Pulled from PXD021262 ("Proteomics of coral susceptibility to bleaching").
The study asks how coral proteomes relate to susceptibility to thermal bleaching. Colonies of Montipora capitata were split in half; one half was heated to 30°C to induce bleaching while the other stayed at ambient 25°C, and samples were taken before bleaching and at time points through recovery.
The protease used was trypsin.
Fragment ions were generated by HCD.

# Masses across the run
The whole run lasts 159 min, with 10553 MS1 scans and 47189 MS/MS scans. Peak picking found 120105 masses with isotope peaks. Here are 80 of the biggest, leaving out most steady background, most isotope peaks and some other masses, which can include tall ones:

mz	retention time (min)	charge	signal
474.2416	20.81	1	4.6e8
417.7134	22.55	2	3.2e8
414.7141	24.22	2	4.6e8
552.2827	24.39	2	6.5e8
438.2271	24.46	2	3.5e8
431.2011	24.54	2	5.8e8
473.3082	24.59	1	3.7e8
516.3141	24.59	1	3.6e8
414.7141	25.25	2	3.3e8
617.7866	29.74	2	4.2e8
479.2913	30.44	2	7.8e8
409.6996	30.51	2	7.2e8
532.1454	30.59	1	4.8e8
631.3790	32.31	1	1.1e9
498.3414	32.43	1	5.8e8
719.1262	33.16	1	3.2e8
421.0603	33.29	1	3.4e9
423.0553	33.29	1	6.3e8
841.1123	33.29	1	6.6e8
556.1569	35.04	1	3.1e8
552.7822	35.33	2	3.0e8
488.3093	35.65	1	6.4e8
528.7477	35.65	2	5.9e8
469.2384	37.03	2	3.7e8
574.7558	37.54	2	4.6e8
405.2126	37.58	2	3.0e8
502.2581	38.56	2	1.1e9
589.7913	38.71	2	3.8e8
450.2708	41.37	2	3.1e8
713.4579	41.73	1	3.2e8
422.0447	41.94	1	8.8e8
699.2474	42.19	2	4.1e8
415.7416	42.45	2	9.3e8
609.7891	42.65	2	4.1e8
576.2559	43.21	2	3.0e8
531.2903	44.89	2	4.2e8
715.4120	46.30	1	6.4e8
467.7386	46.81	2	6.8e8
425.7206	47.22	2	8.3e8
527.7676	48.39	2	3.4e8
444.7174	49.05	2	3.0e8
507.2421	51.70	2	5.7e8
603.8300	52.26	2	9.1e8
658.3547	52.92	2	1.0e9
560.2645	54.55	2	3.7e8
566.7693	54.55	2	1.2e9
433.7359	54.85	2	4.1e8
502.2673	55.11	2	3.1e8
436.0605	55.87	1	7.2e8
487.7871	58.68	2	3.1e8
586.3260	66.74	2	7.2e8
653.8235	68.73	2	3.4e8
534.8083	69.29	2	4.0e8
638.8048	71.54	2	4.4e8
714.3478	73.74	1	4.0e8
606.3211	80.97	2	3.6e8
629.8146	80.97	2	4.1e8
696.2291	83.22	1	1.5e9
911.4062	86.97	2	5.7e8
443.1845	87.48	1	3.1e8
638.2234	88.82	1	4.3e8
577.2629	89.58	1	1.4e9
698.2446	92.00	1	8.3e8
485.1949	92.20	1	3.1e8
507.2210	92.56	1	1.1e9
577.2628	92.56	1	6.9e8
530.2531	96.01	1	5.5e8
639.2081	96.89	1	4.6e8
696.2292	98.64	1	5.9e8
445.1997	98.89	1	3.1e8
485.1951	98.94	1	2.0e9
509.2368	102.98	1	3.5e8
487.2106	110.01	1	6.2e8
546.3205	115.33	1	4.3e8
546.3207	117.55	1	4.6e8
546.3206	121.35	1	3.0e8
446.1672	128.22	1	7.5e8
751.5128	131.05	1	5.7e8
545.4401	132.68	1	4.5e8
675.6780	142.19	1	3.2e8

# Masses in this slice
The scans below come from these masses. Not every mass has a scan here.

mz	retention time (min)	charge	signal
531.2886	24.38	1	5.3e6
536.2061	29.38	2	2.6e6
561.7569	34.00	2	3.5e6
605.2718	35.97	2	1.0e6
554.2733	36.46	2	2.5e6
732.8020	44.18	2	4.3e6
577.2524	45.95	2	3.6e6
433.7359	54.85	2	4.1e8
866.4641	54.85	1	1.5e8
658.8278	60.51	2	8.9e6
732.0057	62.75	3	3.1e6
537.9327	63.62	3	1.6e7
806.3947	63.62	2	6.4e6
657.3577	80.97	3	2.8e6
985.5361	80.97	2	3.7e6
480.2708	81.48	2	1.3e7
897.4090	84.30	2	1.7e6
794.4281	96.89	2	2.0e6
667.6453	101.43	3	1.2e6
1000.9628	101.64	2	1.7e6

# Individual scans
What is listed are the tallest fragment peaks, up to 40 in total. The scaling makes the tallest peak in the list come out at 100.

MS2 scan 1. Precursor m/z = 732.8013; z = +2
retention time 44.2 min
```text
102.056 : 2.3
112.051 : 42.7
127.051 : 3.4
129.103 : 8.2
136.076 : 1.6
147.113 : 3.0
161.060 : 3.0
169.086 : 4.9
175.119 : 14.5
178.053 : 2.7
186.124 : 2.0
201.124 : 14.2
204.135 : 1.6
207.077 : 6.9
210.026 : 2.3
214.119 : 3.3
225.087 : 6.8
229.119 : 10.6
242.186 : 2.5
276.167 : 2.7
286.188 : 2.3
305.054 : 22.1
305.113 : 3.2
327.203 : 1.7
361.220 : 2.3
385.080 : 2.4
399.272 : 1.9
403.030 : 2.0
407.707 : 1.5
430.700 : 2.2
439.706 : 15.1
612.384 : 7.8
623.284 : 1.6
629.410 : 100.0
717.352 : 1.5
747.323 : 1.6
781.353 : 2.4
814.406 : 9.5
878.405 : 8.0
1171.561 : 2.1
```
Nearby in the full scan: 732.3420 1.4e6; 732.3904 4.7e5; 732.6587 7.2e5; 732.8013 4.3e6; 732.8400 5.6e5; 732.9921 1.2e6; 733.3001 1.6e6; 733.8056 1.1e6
ID: not identified

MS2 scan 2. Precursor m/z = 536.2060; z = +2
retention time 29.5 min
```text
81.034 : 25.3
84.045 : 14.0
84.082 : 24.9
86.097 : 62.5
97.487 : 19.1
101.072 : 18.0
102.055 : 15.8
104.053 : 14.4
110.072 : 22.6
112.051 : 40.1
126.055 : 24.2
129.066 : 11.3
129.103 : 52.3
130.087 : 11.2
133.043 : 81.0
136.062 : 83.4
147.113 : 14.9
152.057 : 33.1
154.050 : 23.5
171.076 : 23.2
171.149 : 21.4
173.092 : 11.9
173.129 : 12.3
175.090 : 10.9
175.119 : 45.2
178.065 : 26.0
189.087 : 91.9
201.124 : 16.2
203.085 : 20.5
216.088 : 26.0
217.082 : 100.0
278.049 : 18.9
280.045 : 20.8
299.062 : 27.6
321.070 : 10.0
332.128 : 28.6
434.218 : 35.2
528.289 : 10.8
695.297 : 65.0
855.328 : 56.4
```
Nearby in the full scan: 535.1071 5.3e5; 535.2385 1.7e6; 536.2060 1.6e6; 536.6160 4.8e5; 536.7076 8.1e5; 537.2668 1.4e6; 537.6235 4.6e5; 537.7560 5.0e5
ID: SEC[Carbamidomethyl]C[Carbamidomethyl]TGAMR
Assignment confidence: 95%
Other contenders: n/a
Peaks accounted for: y1 175.119; y4 434.218; y6 695.297; y7 855.328; b2 217.082; a2 189.087; imm. E-H2O 84.045; imm. E 102.055; imm. M 104.053; imm. C(cam) 133.043

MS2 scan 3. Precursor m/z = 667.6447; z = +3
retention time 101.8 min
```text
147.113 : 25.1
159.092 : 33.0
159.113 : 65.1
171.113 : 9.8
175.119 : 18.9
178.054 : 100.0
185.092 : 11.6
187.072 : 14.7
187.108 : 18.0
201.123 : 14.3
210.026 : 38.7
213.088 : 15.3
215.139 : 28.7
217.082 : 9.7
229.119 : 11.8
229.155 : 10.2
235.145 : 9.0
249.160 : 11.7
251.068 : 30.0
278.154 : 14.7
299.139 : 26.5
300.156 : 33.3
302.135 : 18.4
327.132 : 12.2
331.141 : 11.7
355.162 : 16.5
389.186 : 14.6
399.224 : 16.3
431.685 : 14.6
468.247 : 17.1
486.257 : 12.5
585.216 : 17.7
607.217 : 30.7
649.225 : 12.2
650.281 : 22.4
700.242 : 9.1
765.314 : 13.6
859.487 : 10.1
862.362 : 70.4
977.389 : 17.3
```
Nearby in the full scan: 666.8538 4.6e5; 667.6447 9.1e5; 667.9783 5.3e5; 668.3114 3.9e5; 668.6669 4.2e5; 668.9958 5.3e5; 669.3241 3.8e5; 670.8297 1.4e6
ID: SVDALVYYIDPDNEEMK
Assignment confidence: 99%
Other contenders: n/a
Peaks accounted for: y1 147.113; y2 278.154; y5 650.281; y6 765.314; y7 862.362; y7²⁺ 431.685; y8 977.389; b2 187.108; b3 302.135; b5 486.257; y3-H2O 389.186; b4-H2O 355.162; b5-H2O 468.247; a2 159.113; internal-DAL 300.156; internal-PDN 327.132; internal-VDAL 399.224; internal-PDNEE 585.216

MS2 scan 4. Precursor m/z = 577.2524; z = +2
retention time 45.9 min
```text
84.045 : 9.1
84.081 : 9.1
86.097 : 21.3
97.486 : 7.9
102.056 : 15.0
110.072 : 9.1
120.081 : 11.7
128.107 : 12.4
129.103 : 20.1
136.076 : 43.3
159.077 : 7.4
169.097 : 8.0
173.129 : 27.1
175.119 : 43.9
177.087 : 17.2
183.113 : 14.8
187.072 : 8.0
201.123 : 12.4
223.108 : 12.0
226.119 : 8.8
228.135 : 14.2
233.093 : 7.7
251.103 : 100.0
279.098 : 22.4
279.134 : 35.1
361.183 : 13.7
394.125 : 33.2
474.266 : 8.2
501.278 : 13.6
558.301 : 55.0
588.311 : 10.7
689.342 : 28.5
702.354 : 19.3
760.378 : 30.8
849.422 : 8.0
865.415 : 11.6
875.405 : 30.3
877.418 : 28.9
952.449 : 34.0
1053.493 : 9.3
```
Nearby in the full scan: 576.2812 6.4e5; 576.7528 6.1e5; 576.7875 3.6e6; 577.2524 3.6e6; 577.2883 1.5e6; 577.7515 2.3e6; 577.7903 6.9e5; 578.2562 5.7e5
ID: DYDAMGPQTR
Assignment confidence: 95%
Other contenders: n/a
Peaks accounted for: y1 175.119; y4 501.278; y5 558.301; y6 689.342; y7 760.378; y8 875.405; b2 279.098; b3 394.125; a2 251.103; internal-DA-CO 159.077; internal-DA 187.072; internal-PQ 226.119; imm. Q-NH3 84.045; imm. Y 136.076

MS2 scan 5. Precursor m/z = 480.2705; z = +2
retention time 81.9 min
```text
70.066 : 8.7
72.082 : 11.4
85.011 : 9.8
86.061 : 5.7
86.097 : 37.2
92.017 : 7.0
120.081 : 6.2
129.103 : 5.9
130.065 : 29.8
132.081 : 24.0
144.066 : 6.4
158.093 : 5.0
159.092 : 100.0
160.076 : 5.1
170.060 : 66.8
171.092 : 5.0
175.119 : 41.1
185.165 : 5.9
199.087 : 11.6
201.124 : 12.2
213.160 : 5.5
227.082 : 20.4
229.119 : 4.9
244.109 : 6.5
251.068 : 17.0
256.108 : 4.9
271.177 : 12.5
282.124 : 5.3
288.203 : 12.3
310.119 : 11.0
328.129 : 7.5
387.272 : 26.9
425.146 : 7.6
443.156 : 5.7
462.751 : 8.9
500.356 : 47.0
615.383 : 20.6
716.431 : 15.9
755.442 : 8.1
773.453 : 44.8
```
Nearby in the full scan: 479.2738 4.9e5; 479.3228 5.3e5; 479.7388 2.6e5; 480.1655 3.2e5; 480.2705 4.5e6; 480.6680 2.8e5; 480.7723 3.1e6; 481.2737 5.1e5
ID: not identified

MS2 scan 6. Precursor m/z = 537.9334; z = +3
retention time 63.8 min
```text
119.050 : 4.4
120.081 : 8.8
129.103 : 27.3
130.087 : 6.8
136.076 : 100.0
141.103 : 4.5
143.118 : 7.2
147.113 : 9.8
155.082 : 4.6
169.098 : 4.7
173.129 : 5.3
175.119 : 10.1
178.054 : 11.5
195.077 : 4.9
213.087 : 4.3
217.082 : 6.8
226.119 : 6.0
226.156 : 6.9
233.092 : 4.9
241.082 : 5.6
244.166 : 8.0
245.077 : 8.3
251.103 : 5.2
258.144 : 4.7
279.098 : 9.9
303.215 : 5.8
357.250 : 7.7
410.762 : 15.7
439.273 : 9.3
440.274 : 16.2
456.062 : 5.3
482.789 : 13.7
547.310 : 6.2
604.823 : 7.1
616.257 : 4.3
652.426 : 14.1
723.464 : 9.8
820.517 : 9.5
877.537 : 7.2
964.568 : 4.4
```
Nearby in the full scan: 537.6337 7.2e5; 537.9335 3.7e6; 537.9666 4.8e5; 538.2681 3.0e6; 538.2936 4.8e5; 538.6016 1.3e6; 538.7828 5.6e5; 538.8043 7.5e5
ID: [Gln->pyro-Glu]-QEYDESGPAIVHRK
Assignment confidence: 99%
Other contenders: n/a
Peaks accounted for: y1 147.113; y2 303.215; y3 440.274; y5 652.426; y6 723.464; y7 820.517; y7²⁺ 410.762; y8 877.537; y8²⁺ 439.273; y9 964.568; y9²⁺ 482.789; y10²⁺ 547.310; y11²⁺ 604.823; b2 241.082; y1-H2O 129.103; y1-NH3 130.087; a2 213.087; internal-PA-CO 141.103; internal-GP 155.082; internal-PA 169.098; internal-ES 217.082; internal-GPA 226.119; internal-DE 245.077; internal-YD-CO 251.103; internal-YD 279.098; imm. Y 136.076

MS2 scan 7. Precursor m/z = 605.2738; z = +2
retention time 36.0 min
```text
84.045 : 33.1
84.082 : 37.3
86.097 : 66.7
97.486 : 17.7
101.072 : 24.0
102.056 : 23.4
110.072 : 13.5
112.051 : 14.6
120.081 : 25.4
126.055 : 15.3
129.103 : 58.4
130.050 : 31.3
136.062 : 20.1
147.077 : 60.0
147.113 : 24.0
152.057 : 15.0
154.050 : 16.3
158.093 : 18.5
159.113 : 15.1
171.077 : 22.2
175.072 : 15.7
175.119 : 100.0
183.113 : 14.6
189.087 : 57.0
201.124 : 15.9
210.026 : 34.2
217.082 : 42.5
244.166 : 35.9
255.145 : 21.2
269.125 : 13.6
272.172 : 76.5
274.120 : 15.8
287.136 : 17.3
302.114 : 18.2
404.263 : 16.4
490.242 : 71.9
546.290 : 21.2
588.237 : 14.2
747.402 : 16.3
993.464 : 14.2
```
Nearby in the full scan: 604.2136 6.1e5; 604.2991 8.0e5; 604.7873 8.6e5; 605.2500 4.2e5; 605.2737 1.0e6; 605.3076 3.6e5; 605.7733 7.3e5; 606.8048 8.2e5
ID: SEGDFQTSNPK
Assignment confidence: 90%
Other contenders: n/a
Peaks accounted for: y1 147.113; y2 244.166; y5 546.290; y9 993.464; b2 217.082; y1-H2O 129.103; a2 189.087; imm. E-H2O 84.045; imm. K-NH3 84.082; imm. Q 101.072; imm. E 102.056; imm. F 120.081

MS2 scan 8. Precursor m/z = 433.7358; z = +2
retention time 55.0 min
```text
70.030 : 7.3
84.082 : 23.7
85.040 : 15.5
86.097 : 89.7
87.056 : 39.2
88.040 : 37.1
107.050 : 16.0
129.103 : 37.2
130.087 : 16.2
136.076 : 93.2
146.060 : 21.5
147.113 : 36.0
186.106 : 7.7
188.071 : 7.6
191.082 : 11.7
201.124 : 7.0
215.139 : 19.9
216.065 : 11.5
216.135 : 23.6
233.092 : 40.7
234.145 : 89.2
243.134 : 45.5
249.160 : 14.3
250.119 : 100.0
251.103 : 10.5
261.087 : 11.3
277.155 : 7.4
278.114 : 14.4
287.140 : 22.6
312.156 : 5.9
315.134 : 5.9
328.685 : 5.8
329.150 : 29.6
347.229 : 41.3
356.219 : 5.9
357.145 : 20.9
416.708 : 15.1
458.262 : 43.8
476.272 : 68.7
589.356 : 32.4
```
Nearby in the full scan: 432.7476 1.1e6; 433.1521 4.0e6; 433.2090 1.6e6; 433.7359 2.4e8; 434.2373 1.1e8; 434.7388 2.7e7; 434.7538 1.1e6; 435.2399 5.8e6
ID: NYLELSK
Assignment confidence: 99%
Other contenders: n/a
Peaks accounted for: y1 147.113; y2 234.145; y3 347.229; y4 476.272; y5 589.356; b2 278.114; y1-H2O 129.103; y1-NH3 130.087; y2-H2O 216.135; y4-H2O 458.262; b2-NH3 261.087; a1 87.056; a2 250.119; internal-LS 201.124; internal-LE-CO 215.139; internal-LE 243.134; internal-YL-CO 249.160; internal-YL 277.155; internal-LEL 356.219; imm. K-NH3 84.082; imm. L/I 86.097; imm. Y 136.076

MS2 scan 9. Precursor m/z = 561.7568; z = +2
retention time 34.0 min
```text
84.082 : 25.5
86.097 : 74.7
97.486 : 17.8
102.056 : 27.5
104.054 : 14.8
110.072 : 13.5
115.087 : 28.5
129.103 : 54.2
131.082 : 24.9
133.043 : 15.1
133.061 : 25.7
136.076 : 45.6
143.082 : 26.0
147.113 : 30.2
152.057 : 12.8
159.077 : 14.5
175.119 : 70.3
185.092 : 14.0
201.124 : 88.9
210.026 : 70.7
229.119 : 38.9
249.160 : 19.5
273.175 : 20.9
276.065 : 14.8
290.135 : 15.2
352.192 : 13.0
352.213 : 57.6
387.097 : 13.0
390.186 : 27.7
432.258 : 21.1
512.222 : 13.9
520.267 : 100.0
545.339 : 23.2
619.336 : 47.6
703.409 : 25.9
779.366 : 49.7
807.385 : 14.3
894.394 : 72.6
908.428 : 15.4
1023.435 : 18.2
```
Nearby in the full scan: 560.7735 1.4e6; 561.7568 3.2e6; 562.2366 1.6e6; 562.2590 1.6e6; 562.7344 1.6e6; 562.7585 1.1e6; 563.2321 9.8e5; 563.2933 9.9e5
ID: VEDC[Carbamidomethyl]VGC[Carbamidomethyl]KR
Assignment confidence: 99%
Other contenders: n/a
Peaks accounted for: y1 175.119; y4 520.267; y5 619.336; y6 779.366; y6²⁺ 390.186; y7 894.394; y8 1023.435; y8²⁺ 512.222; b2 229.119; a2 201.124; internal-DC[Carbamidomethyl] 276.065; imm. K-NH3 84.082; imm. E 102.056; imm. C(cam) 133.043

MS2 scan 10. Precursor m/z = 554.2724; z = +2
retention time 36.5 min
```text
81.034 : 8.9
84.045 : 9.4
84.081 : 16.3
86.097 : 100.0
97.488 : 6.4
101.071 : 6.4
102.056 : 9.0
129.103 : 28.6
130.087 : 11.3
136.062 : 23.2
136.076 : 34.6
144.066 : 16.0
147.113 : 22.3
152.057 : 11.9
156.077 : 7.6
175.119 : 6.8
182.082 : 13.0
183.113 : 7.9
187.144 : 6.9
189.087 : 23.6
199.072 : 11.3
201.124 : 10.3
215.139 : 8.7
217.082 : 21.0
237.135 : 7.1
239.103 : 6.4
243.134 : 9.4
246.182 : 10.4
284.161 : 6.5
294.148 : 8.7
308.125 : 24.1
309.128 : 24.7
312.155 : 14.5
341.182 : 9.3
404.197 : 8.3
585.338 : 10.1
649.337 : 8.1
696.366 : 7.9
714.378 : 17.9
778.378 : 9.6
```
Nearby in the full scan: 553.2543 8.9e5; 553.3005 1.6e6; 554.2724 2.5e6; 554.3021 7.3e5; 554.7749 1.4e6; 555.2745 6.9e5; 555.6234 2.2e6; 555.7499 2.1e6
ID: DTIEVQQM[Oxidation]K
Assignment confidence: 99%
Other contenders: n/a
Peaks accounted for: y1 147.113; y2 294.148; y5 649.337; y6 778.378; b2 217.082; y1-H2O 129.103; y1-NH3 130.087; y3-H2O 404.197; y5-CH4SO 585.338; y6-CH4SO 714.378; b2-H2O 199.072; b3-H2O 312.155; a2 189.087; imm. E-H2O 84.045; imm. K-NH3 84.081; imm. L/I 86.097; imm. Q 101.071; imm. E 102.056

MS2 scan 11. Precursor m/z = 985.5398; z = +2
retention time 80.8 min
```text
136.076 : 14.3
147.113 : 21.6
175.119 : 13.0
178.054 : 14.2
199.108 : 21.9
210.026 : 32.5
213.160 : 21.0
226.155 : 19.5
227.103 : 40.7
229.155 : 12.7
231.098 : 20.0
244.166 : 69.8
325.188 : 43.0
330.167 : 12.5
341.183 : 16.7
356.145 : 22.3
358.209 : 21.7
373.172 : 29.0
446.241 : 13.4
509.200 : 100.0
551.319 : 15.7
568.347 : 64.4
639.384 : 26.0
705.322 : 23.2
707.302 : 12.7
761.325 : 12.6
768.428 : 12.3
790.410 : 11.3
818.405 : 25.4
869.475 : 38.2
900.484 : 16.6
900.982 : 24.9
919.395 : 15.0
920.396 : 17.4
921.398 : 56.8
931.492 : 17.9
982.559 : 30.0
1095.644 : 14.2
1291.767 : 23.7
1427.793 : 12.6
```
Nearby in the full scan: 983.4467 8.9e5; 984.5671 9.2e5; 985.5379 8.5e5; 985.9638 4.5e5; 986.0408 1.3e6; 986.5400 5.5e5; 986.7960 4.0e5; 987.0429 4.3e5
ID: VSPEEHPVLLTEAPLNPK
Assignment confidence: 90%
Other contenders: n/a
Peaks accounted for: y1 147.113; y2 244.166; y3 358.209; y5 568.347; y6 639.384; y7 768.428; y8 869.475; y9 982.559; y10 1095.644; y12 1291.767; y2-H2O 226.155; y3-NH3 341.183; y5-NH3 551.319; internal-PLN 325.188; internal-PEE 356.145

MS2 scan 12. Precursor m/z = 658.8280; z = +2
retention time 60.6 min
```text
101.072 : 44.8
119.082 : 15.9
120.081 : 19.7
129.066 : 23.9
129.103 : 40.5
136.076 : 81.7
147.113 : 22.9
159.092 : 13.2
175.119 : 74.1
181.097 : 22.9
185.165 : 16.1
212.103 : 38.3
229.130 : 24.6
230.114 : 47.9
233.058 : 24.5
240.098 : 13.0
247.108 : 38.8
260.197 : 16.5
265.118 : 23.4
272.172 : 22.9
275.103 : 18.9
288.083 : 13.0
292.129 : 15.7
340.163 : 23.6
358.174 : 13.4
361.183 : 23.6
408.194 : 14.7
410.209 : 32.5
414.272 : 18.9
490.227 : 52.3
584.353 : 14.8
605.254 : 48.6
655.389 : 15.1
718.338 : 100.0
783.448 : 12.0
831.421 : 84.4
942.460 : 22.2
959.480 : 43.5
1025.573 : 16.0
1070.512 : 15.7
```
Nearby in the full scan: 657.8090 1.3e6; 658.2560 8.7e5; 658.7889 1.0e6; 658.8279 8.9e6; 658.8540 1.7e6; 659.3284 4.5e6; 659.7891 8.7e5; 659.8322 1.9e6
ID: GATQQILDEADR
Assignment confidence: 99%
Other contenders: n/a
Peaks accounted for: y1 175.119; y3 361.183; y4 490.227; y5 605.254; y6 718.338; y7 831.421; y8 959.480; b2 129.066; b3 230.114; b4 358.174; y8-NH3 942.460; y9-NH3 1070.512; b3-H2O 212.103; b4-H2O 340.163; a2 101.072

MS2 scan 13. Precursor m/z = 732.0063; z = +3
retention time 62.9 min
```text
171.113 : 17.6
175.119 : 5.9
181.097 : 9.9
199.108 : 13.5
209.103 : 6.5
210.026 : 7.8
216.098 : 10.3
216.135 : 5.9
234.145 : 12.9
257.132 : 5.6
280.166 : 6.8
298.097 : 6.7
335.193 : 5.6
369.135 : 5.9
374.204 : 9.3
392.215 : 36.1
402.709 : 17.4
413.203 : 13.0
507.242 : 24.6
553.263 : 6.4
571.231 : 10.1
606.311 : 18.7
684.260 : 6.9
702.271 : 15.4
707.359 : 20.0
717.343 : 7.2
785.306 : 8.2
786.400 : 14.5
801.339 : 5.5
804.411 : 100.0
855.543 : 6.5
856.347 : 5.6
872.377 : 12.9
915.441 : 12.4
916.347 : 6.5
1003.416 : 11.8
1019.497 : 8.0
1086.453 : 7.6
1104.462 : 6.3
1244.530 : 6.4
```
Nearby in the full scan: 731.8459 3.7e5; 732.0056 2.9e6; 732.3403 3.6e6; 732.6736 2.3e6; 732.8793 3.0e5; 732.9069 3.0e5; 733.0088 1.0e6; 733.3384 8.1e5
ID: GLMTTC[Carbamidomethyl]HAMTASQPTVDGTSK
Assignment confidence: 99%
Other contenders: n/a
Peaks accounted for: y2 234.145; y3 335.193; y4 392.215; y5 507.242; y6 606.311; y7 707.359; y8 804.411; y8²⁺ 402.709; y10 1019.497; b2 171.113; b7 801.339; b8 872.377; b9 1003.416; b10 1104.462; y2-H2O 216.135; y4-H2O 374.204; y8-H2O 786.400; y9-NH3 915.441; b10-H2O 1086.453; b12-H2O 1244.530; internal-PT-H2O 181.097; internal-PT 199.108; internal-HA 209.103; internal-SQ 216.098; internal-C[Carbamidomethyl]H 298.097; internal-C[Carbamidomethyl]HA 369.135; internal-PTVD 413.203

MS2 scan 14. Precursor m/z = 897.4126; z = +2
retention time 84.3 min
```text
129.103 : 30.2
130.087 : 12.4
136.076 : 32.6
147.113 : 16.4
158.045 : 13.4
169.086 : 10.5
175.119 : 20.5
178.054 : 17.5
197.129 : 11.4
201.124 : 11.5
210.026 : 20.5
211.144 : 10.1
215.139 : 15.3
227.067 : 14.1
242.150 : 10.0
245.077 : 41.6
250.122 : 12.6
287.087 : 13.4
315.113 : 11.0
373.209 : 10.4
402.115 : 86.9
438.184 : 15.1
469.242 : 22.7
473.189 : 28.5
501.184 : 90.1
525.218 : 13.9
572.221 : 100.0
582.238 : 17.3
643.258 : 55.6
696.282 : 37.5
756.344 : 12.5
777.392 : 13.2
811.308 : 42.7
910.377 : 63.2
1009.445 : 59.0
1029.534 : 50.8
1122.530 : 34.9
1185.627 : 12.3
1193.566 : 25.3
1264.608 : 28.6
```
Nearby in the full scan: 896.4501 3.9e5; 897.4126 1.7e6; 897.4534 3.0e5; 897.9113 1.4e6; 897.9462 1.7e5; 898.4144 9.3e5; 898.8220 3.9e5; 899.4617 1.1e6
ID: ADEDVAALVVDNGSGMCK
Assignment confidence: 99%
Other contenders: n/a
Peaks accounted for: y1 147.113; y2 250.122; y4 438.184; y5 525.218; y6 582.238; y7 696.282; y8 811.308; y9 910.377; y10 1009.445; y11 1122.530; y12 1193.566; y13 1264.608; y1-H2O 129.103; y1-NH3 130.087; internal-VAA 242.150

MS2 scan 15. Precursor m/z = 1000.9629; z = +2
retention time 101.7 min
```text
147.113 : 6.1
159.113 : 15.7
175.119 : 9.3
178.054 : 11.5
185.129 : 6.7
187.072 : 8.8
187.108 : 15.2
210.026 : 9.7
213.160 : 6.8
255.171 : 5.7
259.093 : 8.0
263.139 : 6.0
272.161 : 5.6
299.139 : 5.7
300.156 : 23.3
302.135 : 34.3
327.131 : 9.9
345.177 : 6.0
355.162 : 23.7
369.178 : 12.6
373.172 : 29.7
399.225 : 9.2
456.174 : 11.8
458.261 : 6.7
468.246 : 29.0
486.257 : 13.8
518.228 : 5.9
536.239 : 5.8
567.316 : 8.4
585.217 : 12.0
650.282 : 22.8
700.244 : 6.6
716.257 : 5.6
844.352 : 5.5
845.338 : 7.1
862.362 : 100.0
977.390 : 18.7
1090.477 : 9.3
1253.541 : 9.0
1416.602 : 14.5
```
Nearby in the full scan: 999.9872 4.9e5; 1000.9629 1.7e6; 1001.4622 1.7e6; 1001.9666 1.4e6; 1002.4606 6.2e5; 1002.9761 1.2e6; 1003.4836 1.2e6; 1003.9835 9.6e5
Same neutral mass as scan 3, in a different charge state and at about the same time. The peaks in common include scan 3's b2, b3, b5, y1, y5, y7 and y8.
ID: SVDALVYYIDPDNEEMK
Assignment confidence: 99%
Other contenders: n/a
Peaks accounted for: y1 147.113; y4 536.239; y5 650.282; y7 862.362; y8 977.390; y9 1090.477; y10 1253.541; y11 1416.602; b2 187.108; b3 302.135; b4 373.172; b5 486.257; y4-H2O 518.228; y7-H2O 844.352; y7-NH3 845.338; b4-H2O 355.162; b5-H2O 468.246; b6-H2O 567.316; a2 159.113; a4 345.177; a5 458.261; internal-AL 185.129; internal-DA 187.072; internal-LV 213.160; internal-EE 259.093; internal-VY 263.139; internal-DAL 300.156; internal-PDN 327.131; internal-VDAL 399.225; internal-PDNE 456.174; internal-PDNEE 585.217; internal-PDNEEM 716.257

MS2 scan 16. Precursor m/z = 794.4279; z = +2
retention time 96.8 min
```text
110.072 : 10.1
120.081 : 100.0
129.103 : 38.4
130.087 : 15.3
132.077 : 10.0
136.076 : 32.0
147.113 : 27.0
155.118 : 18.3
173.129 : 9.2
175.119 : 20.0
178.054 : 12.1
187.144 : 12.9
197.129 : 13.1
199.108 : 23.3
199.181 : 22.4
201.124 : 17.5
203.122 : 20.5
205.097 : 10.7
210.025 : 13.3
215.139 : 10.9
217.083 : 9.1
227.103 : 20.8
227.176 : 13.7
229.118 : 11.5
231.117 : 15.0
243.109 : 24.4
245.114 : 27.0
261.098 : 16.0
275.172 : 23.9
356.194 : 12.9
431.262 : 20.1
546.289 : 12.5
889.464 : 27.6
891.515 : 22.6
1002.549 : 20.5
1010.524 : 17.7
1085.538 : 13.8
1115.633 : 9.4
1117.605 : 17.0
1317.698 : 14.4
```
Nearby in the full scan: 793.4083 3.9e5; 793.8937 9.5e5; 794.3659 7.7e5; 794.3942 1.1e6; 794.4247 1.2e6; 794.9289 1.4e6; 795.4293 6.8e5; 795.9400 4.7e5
ID: VMNQLLTEIDGVGAK
Assignment confidence: 99%
Other contenders: n/a
Peaks accounted for: y1 147.113; y3 275.172; y5 431.262; y6 546.289; y9 889.464; y10 1002.549; y11 1115.633; b2 231.117; y1-H2O 129.103; y1-NH3 130.087; y2-NH3 201.124; a2 203.122; internal-NQL 356.194

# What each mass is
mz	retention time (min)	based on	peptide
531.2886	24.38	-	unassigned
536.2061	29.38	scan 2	SEC[Carbamidomethyl]C[Carbamidomethyl]TGAMR
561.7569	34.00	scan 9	VEDC[Carbamidomethyl]VGC[Carbamidomethyl]KR
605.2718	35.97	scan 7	SEGDFQTSNPK
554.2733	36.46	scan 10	DTIEVQQM[Oxidation]K
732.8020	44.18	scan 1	unassigned
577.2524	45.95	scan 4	DYDAMGPQTR
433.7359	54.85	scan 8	NYLELSK
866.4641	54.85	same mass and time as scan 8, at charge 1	NYLELSK
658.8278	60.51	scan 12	GATQQILDEADR
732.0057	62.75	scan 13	GLMTTC[Carbamidomethyl]HAMTASQPTVDGTSK
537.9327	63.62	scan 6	[Gln->pyro-Glu]-QEYDESGPAIVHRK
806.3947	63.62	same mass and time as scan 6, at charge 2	[Gln->pyro-Glu]-QEYDESGPAIVHRK
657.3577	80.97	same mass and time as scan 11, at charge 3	VSPEEHPVLLTEAPLNPK
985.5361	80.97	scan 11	VSPEEHPVLLTEAPLNPK
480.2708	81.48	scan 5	unassigned
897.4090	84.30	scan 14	ADEDVAALVVDNGSGMCK
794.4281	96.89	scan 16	VMNQLLTEIDGVGAK
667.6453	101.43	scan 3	SVDALVYYIDPDNEEMK
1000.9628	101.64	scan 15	SVDALVYYIDPDNEEMK